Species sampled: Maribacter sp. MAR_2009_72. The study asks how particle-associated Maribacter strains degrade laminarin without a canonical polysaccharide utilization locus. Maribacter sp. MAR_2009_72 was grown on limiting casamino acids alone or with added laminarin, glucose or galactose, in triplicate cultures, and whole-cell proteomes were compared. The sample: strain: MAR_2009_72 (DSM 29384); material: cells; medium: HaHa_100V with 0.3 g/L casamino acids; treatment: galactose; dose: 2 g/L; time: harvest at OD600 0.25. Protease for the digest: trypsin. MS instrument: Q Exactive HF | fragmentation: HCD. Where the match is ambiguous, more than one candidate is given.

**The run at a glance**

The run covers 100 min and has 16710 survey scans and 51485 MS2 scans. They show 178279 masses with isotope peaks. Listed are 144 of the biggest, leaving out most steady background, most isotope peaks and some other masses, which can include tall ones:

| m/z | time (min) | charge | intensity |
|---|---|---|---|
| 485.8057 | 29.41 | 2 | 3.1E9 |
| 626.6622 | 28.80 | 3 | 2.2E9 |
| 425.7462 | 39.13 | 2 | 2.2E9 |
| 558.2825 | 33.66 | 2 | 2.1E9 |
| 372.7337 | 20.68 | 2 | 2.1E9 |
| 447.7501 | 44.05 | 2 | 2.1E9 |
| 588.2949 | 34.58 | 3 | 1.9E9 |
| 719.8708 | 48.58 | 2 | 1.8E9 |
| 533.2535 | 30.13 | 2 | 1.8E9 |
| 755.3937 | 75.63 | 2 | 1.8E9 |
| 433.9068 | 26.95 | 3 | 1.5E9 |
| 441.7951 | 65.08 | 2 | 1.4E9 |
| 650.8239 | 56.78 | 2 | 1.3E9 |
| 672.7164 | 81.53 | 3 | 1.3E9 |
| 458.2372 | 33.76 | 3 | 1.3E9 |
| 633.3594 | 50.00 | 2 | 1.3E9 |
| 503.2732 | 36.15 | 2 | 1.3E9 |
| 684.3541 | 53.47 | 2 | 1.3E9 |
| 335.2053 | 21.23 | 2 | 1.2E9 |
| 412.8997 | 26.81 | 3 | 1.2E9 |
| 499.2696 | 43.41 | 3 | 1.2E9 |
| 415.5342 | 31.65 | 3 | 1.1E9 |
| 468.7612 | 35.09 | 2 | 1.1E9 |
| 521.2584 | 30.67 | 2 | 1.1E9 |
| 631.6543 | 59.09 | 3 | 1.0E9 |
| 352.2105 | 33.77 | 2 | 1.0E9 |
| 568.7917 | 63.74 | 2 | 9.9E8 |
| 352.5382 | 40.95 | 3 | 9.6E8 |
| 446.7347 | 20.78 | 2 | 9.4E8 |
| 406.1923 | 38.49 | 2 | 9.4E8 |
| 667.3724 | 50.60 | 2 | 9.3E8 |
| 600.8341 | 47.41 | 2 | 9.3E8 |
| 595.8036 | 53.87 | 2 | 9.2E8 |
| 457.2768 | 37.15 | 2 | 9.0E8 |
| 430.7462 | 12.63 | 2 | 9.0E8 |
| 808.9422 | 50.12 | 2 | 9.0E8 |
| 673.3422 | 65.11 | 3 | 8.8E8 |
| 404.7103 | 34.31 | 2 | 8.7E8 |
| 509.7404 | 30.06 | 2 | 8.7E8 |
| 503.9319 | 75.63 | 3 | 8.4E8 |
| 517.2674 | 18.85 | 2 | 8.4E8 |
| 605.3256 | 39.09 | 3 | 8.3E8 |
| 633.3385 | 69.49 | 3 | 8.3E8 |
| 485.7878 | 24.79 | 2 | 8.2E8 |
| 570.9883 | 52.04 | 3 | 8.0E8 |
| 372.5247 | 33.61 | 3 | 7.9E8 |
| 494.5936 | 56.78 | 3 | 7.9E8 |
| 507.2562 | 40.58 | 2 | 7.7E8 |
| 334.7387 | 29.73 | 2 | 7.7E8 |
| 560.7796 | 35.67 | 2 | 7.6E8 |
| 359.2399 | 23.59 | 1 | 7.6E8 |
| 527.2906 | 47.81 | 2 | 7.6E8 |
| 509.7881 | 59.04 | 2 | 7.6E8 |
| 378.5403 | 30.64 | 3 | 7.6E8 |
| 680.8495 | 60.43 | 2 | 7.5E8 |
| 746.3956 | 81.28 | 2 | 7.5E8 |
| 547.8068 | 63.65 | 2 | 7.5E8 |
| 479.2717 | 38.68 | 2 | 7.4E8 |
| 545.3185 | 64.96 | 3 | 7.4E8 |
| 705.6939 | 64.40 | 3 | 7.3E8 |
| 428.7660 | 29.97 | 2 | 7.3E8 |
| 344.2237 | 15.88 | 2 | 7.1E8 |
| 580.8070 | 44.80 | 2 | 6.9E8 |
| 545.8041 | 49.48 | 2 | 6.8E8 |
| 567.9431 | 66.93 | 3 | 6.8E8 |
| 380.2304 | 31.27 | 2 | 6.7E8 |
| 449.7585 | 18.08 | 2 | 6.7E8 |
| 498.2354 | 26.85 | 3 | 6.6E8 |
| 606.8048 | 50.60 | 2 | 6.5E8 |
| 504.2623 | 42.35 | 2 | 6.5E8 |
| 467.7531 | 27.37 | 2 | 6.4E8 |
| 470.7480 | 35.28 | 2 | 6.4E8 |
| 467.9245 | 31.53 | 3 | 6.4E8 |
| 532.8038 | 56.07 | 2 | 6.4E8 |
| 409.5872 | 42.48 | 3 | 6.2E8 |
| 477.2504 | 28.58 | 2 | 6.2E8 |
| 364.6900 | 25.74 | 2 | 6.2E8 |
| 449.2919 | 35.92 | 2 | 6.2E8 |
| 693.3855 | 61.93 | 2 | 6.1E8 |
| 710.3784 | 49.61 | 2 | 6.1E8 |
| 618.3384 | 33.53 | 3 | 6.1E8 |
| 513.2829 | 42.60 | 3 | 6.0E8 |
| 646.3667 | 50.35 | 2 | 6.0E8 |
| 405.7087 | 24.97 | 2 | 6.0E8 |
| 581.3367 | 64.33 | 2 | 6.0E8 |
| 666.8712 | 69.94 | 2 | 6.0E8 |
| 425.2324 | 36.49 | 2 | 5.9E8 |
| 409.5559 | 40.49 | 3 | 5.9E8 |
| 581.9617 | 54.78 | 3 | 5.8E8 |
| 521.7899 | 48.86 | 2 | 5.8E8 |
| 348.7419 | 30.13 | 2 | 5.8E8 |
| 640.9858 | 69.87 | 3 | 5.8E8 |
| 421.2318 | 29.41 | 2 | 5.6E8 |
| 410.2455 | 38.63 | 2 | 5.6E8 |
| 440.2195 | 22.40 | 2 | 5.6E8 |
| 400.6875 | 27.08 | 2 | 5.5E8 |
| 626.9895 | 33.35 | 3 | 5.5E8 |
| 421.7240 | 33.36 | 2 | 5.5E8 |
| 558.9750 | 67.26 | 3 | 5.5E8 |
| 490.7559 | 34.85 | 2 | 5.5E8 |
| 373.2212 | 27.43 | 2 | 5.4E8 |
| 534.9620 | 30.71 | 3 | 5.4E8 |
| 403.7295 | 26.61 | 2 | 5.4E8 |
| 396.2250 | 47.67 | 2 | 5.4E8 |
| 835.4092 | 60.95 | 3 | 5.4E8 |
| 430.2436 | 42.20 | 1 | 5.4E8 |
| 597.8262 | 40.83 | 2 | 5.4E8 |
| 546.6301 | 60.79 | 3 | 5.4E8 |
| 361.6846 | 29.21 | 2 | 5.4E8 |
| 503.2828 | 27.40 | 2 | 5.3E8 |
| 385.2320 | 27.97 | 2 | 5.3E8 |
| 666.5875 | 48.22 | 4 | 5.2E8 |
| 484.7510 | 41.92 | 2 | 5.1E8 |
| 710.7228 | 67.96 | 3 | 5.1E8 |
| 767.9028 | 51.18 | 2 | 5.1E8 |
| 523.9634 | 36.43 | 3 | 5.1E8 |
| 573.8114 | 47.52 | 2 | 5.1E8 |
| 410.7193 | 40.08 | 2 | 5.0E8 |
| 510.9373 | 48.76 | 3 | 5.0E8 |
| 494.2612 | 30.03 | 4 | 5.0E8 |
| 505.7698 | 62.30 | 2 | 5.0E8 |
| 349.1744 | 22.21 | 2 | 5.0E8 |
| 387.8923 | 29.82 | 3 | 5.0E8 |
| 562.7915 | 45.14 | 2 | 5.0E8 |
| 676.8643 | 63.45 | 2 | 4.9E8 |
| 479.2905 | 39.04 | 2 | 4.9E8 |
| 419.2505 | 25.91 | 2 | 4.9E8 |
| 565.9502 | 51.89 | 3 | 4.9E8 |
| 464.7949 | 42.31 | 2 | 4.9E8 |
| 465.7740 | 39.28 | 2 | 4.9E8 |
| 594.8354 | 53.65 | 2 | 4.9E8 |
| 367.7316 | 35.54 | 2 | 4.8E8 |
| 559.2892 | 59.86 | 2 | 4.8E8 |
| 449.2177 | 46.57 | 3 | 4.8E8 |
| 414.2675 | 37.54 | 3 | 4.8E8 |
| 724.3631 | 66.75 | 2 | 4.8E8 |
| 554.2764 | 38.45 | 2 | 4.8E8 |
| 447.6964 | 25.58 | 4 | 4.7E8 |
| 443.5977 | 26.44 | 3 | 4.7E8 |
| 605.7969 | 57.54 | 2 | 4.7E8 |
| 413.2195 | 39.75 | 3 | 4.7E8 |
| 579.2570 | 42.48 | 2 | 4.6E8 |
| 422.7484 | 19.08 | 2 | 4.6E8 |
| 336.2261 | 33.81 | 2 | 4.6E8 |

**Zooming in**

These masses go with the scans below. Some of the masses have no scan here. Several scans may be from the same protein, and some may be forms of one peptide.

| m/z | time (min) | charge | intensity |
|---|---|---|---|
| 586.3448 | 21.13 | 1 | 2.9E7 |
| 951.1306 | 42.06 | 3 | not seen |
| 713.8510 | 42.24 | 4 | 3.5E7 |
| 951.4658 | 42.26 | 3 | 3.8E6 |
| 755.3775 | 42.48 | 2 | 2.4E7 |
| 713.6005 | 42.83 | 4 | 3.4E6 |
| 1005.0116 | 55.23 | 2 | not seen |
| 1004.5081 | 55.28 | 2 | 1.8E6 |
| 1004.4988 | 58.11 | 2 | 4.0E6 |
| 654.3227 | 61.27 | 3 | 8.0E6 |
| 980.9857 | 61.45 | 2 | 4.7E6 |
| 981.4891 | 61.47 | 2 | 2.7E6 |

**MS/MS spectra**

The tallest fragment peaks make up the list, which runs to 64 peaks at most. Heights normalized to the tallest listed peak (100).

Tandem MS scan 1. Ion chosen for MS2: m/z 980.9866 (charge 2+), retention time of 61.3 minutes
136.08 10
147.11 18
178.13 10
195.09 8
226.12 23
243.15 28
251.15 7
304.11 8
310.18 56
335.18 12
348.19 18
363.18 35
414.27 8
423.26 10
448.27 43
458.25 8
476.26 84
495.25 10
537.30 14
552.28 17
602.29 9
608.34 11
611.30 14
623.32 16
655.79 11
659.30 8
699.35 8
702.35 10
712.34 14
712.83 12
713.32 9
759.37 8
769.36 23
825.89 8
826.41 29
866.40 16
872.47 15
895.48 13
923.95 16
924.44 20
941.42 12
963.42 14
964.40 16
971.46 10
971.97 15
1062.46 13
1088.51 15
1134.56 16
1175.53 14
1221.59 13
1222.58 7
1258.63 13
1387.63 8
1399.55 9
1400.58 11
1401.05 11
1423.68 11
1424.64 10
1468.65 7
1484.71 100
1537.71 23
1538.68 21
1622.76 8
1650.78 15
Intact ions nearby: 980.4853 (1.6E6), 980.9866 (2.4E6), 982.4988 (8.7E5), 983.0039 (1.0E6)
Candidate: LPAGHPEGIFDSMANIYK at M+1 (prob. 0.99)
Assignments: 136.08 imm Y, 147.11 y_1, 195.09 GH internal, 226.12 PAG internal, 310.18 y_2, 363.18 PAGH internal, 423.26 y_3, 448.27 a_5, 458.25 b_5-H2O, 476.26 b_5, 537.30 y_4, 602.29 b_12-H2O++, 608.34 y_5, 611.30 b_12++, 659.30 PEGIFD internal, 702.35 b_7, 712.34 b_14++, 759.37 b_8, 769.36 b_15++, 825.89 b_16++, 826.41 y_7, 866.40 y_16-H2O++, 872.47 b_9, 923.95 y_17++, 941.42 y_8, 971.97 precursor-NH3++, 1088.51 y_9, 1134.56 b_11, 1221.59 b_12, 1258.63 y_11, 1387.63 y_12, 1423.68 b_14, 1484.71 y_13, 1537.71 b_15, 1650.78 b_16

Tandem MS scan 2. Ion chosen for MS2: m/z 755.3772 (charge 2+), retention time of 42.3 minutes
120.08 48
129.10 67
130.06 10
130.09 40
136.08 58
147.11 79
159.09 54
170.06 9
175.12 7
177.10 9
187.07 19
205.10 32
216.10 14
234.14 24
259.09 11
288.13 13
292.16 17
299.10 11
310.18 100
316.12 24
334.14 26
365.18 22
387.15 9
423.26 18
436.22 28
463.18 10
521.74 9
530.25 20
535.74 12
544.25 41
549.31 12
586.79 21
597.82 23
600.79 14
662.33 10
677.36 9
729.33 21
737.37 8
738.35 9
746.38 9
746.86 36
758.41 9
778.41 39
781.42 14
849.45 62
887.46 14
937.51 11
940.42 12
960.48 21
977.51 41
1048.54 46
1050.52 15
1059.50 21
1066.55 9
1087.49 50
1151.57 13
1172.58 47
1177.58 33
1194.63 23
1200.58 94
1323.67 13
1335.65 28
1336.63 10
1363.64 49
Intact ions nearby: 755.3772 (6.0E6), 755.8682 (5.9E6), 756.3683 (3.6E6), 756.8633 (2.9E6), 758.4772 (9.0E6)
Candidate: WEQERPNFLYK (prob. 0.99)
Assignments: 120.08 imm F, 129.10 y_1-H2O, 130.09 y_1-NH3, 136.08 imm Y, 147.11 y_1, 159.09 imm W, 288.13 a_2, 292.16 y_2-H2O, 310.18 y_2, 387.15 EQE internal, 423.26 y_3, 535.74 b_8-NH3++, 544.25 b_8++, 597.82 y_9++, 600.79 b_9++, 729.33 b_5, 746.38 precursor-H2O++, 746.86 precursor-NH3++, 781.42 y_6, 940.42 b_7, 1059.50 a_8, 1087.49 b_8, 1172.58 a_9, 1194.63 y_9, 1200.58 b_9, 1323.67 y_10, 1335.65 a_10, 1363.64 b_10

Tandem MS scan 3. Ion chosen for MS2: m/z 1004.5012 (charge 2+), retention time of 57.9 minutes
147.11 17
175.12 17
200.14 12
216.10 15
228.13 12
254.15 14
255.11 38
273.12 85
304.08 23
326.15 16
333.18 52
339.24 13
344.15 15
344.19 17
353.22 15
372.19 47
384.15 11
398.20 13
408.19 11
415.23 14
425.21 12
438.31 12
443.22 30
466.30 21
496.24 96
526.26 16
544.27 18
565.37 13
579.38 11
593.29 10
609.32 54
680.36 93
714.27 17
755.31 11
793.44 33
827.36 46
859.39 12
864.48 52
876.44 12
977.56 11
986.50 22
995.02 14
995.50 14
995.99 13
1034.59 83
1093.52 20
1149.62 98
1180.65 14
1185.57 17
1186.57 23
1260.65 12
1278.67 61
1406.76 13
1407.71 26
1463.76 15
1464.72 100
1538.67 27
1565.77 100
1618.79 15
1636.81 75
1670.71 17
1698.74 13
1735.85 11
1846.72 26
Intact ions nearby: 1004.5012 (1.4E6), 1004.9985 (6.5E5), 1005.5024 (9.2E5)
Candidate: GSQVATGEEN[Deamidated]GLAIAIYGEK (prob. 0.99)
Assignments: 147.11 y_1, 200.14 QV-CO internal, 216.10 SQ internal, 228.13 QV internal, 255.11 b_3-H2O, 273.12 b_3, 333.18 y_3, 344.19 a_4, 372.19 b_4, 415.23 a_5, 425.21 b_5-H2O, 443.22 b_5, 496.24 y_4, 526.26 b_6-H2O, 544.27 b_6, 609.32 y_5, 680.36 y_6, 793.44 y_7, 864.48 y_8, 977.56 y_9, 995.50 precursor-H2O++, 995.99 precursor-NH3++, 1034.59 y_10, 1149.62 y_11, 1260.65 y_12-H2O, 1278.67 y_12, 1407.71 y_13, 1464.72 y_14, 1565.77 y_15, 1618.79 y_16-H2O, 1636.81 y_16

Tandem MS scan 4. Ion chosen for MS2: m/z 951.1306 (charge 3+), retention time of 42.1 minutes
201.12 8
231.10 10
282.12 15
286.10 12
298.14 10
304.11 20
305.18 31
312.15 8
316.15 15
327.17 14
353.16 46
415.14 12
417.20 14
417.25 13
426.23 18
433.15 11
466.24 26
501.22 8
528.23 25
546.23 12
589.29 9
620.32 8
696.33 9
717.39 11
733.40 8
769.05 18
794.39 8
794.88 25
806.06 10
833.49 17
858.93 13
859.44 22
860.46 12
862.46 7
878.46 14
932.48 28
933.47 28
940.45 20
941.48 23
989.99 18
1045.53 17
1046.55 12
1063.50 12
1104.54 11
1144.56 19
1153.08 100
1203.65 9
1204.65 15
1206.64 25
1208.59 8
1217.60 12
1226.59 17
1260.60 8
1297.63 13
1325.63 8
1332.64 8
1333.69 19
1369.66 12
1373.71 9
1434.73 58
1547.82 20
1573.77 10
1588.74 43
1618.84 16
Candidate: LSDTEPTQVYKPGHAYNSELSLDGTK at M+1 (prob. 0.99)
Assignments: 201.12 b_2, 231.10 TE internal, 298.14 b_3-H2O, 305.18 y_3, 316.15 b_3, 327.17 PTQ internal, 417.20 b_4, 426.23 PTQV internal, 433.15 SDTE internal, 466.24 y_9-H2O++, 528.23 b_5-H2O, 546.23 b_5, 620.32 y_6, 717.39 PTQVYK internal, 733.40 y_7, 794.88 y_15++, 858.93 y_16++, 862.46 y_8, 940.45 y_17++, 989.99 y_18++, 1045.53 y_10-H2O, 1104.54 y_20++, 1144.56 y_21-NH3++, 1153.08 y_21++, 1208.59 y_11-H2O, 1217.60 y_22++, 1226.59 y_11, 1297.63 y_12, 1325.63 y_24++, 1588.74 y_15

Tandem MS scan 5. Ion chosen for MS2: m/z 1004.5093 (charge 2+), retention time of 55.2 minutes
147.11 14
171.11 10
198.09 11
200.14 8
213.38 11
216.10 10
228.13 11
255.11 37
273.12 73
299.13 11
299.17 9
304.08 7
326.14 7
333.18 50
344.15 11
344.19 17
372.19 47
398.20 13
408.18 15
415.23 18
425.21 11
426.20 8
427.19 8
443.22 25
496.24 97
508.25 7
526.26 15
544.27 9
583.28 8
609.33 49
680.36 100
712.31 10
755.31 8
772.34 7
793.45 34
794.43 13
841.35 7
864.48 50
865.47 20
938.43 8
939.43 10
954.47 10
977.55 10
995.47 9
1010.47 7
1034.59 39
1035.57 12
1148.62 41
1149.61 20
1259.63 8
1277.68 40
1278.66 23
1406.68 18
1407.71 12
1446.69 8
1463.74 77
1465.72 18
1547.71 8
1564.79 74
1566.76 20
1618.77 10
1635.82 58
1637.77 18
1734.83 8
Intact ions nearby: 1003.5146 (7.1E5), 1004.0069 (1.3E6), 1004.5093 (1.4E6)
Candidate: GSQVATGEENGLAIAIYGEK at M+1 (prob. 0.99)
Assignments: 147.11 y_1, 171.11 VA internal, 198.09 SQ-H2O internal, 200.14 QV-CO internal, 216.10 SQ internal, 228.13 QV internal, 255.11 b_3-H2O, 273.12 b_3, 333.18 y_3, 344.19 a_4, 372.19 b_4, 415.23 a_5, 425.21 b_5-H2O, 426.20 b_5-NH3, 443.22 b_5, 496.24 y_4, 544.27 b_6, 583.28 b_7-H2O, 609.33 y_5, 680.36 y_6, 793.45 y_7, 864.48 y_8, 1034.59 y_10, 1148.62 y_11, 1277.68 y_12, 1463.74 y_14, 1564.79 y_15, 1635.82 y_16

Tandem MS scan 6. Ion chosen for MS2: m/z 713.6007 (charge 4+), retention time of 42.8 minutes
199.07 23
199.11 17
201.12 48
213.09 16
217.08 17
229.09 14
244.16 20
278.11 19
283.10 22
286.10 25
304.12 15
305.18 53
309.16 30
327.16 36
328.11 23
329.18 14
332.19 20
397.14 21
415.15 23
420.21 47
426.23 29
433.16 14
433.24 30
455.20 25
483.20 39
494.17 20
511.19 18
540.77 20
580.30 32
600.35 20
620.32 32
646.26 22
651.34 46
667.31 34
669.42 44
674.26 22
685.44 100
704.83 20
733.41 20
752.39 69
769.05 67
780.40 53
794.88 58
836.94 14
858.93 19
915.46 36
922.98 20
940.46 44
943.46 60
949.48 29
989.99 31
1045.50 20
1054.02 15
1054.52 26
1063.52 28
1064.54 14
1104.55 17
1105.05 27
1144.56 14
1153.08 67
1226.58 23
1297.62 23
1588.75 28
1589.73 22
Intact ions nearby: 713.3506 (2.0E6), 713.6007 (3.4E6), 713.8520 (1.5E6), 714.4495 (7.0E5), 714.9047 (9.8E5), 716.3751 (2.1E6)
Candidate: LSDTEPTQVYKPGHAYNSELSLDGTK at M+1 (prob. 0.99)
Assignments: 201.12 b_2, 305.18 y_3, 309.16 PTQ-H2O internal, 327.16 PTQ internal, 329.18 TQV internal, 420.21 y_4, 426.23 PTQV internal, 433.16 SDTE internal, 620.32 y_6, 733.41 y_7, 769.05 y_21+++, 794.88 y_15++, 858.93 y_16++, 940.46 y_17++, 949.48 y_9, 989.99 y_18++, 1045.50 y_10-H2O, 1054.02 y_19++, 1054.52 y_19++ iso1, 1063.52 y_10, 1104.55 y_20++, 1105.05 y_20++ iso1, 1144.56 y_21-NH3++, 1153.08 y_21++, 1226.58 y_11, 1297.62 y_12, 1588.75 y_15

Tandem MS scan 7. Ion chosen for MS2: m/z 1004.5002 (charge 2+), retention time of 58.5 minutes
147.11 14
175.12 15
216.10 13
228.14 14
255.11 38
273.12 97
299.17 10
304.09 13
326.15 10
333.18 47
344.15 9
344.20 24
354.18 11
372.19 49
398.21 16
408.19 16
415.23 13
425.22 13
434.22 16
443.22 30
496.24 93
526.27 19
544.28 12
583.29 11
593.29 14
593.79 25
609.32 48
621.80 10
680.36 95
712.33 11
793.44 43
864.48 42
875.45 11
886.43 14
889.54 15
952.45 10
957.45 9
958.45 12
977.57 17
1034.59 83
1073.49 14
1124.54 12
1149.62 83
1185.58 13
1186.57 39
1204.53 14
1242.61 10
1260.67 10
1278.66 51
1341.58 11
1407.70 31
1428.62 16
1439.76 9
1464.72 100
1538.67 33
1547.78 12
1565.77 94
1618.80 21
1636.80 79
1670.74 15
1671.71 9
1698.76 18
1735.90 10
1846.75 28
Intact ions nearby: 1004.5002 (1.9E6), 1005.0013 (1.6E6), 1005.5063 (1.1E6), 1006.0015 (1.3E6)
The same precursor as scan 3. Recurring here: scan 3's y_9, y_10, y_11, y_12, y_13, y_14, y_15 and y_16.
Candidate: GSQVATGEEN[Deamidated]GLAIAIYGEK (prob. 0.99)
Assignments: 147.11 y_1, 216.10 SQ internal, 228.14 QV internal, 255.11 b_3-H2O, 273.12 b_3, 299.17 QVA internal, 333.18 y_3, 344.20 a_4, 354.18 b_4-H2O, 372.19 b_4, 415.23 a_5, 425.22 b_5-H2O, 443.22 b_5, 496.24 y_4, 526.27 b_6-H2O, 544.28 b_6, 583.29 b_7-H2O, 609.32 y_5, 680.36 y_6, 712.33 b_8-H2O, 793.44 y_7, 864.48 y_8, 977.57 y_9, 1034.59 y_10, 1149.62 y_11, 1278.66 y_12, 1407.70 y_13, 1464.72 y_14, 1565.77 y_15, 1618.80 y_16-H2O, 1636.80 y_16

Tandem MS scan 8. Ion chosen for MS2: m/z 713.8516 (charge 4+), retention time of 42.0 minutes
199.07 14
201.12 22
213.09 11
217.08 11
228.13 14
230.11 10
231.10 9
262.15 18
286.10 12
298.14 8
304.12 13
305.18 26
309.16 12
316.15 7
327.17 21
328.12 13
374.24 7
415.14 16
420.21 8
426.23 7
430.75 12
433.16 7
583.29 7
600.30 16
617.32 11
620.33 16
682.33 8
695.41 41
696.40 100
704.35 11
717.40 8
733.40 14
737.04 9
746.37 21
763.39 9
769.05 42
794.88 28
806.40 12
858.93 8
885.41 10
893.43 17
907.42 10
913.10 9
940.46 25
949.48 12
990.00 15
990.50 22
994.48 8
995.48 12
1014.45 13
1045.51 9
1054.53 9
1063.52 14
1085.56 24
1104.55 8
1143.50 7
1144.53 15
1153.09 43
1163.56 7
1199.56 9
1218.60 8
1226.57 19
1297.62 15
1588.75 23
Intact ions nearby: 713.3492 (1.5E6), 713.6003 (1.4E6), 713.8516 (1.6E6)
Candidate: LSDTEPTQVYKPGHAYNSELSLDGTK at M+2 (prob. 0.99)
Assignments: 201.12 b_2, 286.10 SDT-H2O internal, 298.14 b_3-H2O, 304.12 SDT internal, 305.18 y_3, 309.16 PTQ-H2O internal, 316.15 b_3, 327.17 PTQ internal, 420.21 y_4, 426.23 PTQV internal, 433.16 SDTE internal, 620.33 y_6, 733.40 y_7, 746.37 y_14++, 769.05 y_21+++, 794.88 y_15++, 858.93 y_16++, 913.10 y_25+++, 940.46 y_17++, 949.48 y_9, 990.00 y_18++, 990.50 y_18++ iso1, 1045.51 y_10-H2O, 1063.52 y_10, 1104.55 y_20++, 1153.09 y_21++, 1226.57 y_11, 1297.62 y_12, 1588.75 y_15

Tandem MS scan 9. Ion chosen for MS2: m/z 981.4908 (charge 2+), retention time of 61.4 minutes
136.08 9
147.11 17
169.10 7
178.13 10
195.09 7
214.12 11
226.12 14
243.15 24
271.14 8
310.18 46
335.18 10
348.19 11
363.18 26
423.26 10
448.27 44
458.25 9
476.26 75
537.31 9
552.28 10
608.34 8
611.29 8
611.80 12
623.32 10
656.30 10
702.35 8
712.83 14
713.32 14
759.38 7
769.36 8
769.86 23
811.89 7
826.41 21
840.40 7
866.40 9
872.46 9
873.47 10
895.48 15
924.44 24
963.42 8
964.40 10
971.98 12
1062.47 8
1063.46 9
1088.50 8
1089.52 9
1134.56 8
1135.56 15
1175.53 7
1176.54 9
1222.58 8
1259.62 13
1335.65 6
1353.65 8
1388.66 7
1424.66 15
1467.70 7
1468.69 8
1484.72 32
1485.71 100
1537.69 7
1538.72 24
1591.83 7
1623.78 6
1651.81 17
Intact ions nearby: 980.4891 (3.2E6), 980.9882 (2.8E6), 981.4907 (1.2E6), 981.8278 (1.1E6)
Candidate: LPAGHPEGIFDSMANIYK at M+2 (prob. 0.99)
Assignments: 136.08 imm Y, 147.11 y_1, 226.12 PAG internal, 310.18 y_2, 363.18 PAGH internal, 423.26 y_3, 448.27 a_5, 458.25 b_5-H2O, 476.26 b_5, 537.31 y_4, 608.34 y_5, 611.29 b_12++, 611.80 b_12++ iso1, 702.35 b_7, 759.38 b_8, 769.36 b_15++, 769.86 b_15++ iso1, 826.41 y_7, 866.40 y_16-H2O++, 872.46 b_9, 873.47 b_9 iso1, 971.98 precursor-NH3++, 1088.50 y_9, 1089.52 y_9 iso1, 1134.56 b_11, 1135.56 b_11 iso1, 1467.70 y_13-NH3, 1468.69 y_13-NH3 iso1, 1484.72 y_13, 1485.71 y_13 iso1, 1537.69 b_15

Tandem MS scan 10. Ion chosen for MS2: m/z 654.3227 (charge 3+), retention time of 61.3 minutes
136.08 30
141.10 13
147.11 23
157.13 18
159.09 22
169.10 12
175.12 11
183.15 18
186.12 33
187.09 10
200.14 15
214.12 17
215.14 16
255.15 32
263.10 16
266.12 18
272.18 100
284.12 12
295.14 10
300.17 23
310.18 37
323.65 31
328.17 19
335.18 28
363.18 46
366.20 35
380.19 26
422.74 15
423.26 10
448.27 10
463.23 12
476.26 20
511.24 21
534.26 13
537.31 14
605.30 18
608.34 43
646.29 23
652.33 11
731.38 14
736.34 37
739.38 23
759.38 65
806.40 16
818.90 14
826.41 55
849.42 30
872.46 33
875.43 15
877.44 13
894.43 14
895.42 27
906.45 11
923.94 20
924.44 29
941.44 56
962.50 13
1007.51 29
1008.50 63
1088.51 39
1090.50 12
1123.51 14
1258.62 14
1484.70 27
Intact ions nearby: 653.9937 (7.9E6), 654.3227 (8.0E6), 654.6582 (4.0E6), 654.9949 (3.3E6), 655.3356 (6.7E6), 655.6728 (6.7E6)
Candidate: LPAGHPEGIFDSMANIYK at M+1 (prob. 0.99)
Assignments: 136.08 imm Y, 147.11 y_1, 183.15 a_2, 266.12 AGH internal, 284.12 PEG internal, 310.18 y_2, 363.18 PAGH internal, 380.19 b_8++, 423.26 y_3, 476.26 b_5, 537.31 y_4, 608.34 y_5, 731.38 a_8, 739.38 y_6, 759.38 b_8, 826.41 y_7, 872.46 b_9, 923.94 y_17++, 924.44 y_17++ iso1, 941.44 y_8, 1088.51 y_9, 1258.62 y_11, 1484.70 y_13

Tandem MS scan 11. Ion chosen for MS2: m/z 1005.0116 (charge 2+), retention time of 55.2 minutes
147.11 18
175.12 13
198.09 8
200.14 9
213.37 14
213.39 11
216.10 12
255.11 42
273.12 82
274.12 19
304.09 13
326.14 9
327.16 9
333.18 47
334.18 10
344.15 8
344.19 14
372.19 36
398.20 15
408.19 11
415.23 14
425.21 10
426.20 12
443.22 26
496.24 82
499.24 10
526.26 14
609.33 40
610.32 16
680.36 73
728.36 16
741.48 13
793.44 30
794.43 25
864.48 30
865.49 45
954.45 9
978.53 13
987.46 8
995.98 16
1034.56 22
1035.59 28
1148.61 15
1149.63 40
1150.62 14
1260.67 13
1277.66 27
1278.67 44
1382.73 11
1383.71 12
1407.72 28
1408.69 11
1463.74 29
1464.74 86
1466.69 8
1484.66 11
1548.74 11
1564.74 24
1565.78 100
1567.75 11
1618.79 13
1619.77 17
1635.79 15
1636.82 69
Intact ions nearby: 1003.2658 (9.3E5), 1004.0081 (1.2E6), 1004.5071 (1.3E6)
Candidate: GSQVATGEENGLAIAIYGEK at M+2 (prob. 0.90); alternatively GSQVATGEEN[Deamidated]GLAIAIYGEK at M+1 (prob. 0.05)
The extra dalton could be deamidation or an isotope peak.
Assignments, assuming the first: 147.11 y_1, 198.09 SQ-H2O internal, 216.10 SQ internal, 255.11 b_3-H2O, 273.12 b_3, 333.18 y_3, 334.18 IYG internal, 344.19 a_4, 372.19 b_4, 415.23 a_5, 425.21 b_5-H2O, 426.20 b_5-NH3, 443.22 b_5, 496.24 y_4, 526.26 b_6-H2O, 609.33 y_5, 680.36 y_6, 793.44 y_7, 864.48 y_8, 865.49 y_8 iso1, 1148.61 y_11, 1260.67 y_12-NH3, 1277.66 y_12, 1278.67 y_12 iso1, 1463.74 y_14, 1464.74 y_14 iso1, 1618.79 y_16-NH3

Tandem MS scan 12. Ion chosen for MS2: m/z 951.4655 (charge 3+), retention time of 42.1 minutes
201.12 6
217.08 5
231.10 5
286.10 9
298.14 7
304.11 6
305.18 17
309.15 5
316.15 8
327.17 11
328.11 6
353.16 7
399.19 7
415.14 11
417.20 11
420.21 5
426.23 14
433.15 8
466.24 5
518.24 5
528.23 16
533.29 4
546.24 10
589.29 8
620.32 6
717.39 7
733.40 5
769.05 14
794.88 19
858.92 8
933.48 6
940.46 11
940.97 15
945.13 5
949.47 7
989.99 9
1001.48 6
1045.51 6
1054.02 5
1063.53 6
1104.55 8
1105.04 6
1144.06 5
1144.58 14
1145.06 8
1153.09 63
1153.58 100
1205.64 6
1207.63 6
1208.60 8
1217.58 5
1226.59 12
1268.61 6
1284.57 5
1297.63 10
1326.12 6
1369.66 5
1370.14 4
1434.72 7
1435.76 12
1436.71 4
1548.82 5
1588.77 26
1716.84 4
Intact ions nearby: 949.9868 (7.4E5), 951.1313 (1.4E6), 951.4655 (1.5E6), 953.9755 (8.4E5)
Candidate: LSDTEPTQVYKPGHAYNSELSLDGTK at M+2 (prob. 0.75); alternatively LSDTEPTQ[Deamidated]VYKPGHAYNSELSLDGTK at M+1 (prob. 0.20)
The extra dalton could be deamidation or an isotope peak.
Assignments, assuming the first: 201.12 b_2, 217.08 DT internal, 231.10 TE internal, 298.14 b_3-H2O, 305.18 y_3, 309.15 PTQ-H2O internal, 316.15 b_3, 327.17 PTQ internal, 399.19 b_4-H2O, 417.20 b_4, 420.21 y_4, 426.23 PTQV internal, 433.15 SDTE internal, 466.24 y_9-H2O++, 518.24 a_5, 528.23 b_5-H2O, 533.29 y_5, 546.24 b_5, 589.29 PTQVY internal, 620.32 y_6, 717.39 PTQVYK internal, 733.40 y_7, 794.88 y_15++, 858.92 y_16++, 940.46 y_17++, 940.97 y_17++ iso1, 945.13 precursor-NH3+++, 949.47 y_9, 989.99 y_18++, 1045.51 y_10-H2O, 1054.02 y_19++, 1063.53 y_10, 1104.55 y_20++, 1144.06 y_21-H2O++, 1144.58 y_21-NH3++, 1153.09 y_21++, 1208.60 y_22-H2O++, 1217.58 y_22++, 1226.59 y_11, 1297.63 y_12, 1588.77 y_15, 1716.84 y_16

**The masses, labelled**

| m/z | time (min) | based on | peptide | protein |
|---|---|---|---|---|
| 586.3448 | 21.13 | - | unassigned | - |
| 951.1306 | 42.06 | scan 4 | LSDTEPTQVYKPGHAYNSELSLDGTK at M+1 | Predicted dehydrogenase (A0A1H4LME5) |
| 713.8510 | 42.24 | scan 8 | LSDTEPTQVYKPGHAYNSELSLDGTK at M+2 | Predicted dehydrogenase (A0A1H4LME5) |
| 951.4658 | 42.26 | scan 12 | LSDTEPTQVYKPGHAYNSELSLDGTK at M+2 (uncertain) | Predicted dehydrogenase (A0A1H4LME5) |
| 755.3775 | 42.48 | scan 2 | WEQERPNFLYK | Predicted dehydrogenase (A0A1H4LME5) |
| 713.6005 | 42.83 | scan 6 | LSDTEPTQVYKPGHAYNSELSLDGTK at M+1 | Predicted dehydrogenase (A0A1H4LME5) |
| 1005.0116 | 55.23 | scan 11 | GSQVATGEENGLAIAIYGEK at M+2 | Predicted dehydrogenase (A0A1H4LME5) |
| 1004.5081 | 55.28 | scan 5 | GSQVATGEENGLAIAIYGEK at M+1 | Predicted dehydrogenase (A0A1H4LME5) |
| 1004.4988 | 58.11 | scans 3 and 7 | GSQVATGEEN[Deamidated]GLAIAIYGEK | Predicted dehydrogenase (A0A1H4LME5) |
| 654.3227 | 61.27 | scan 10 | LPAGHPEGIFDSMANIYK at M+1 | Predicted dehydrogenase (A0A1H4LME5) |
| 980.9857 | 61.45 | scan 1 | LPAGHPEGIFDSMANIYK at M+1 | Predicted dehydrogenase (A0A1H4LME5) |
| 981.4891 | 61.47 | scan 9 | LPAGHPEGIFDSMANIYK at M+2 | Predicted dehydrogenase (A0A1H4LME5) |

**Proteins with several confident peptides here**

- Scans 1, 2, 3, 4, 5, 6, 7, 8, 9, 10, 11 and 12: 4 peptides of Predicted dehydrogenase (SAMN05192540_1347, A0A1H4LME5, Maribacter dokdonensis). These scans cover residues 254-273 and 278-332 of its 379 residues.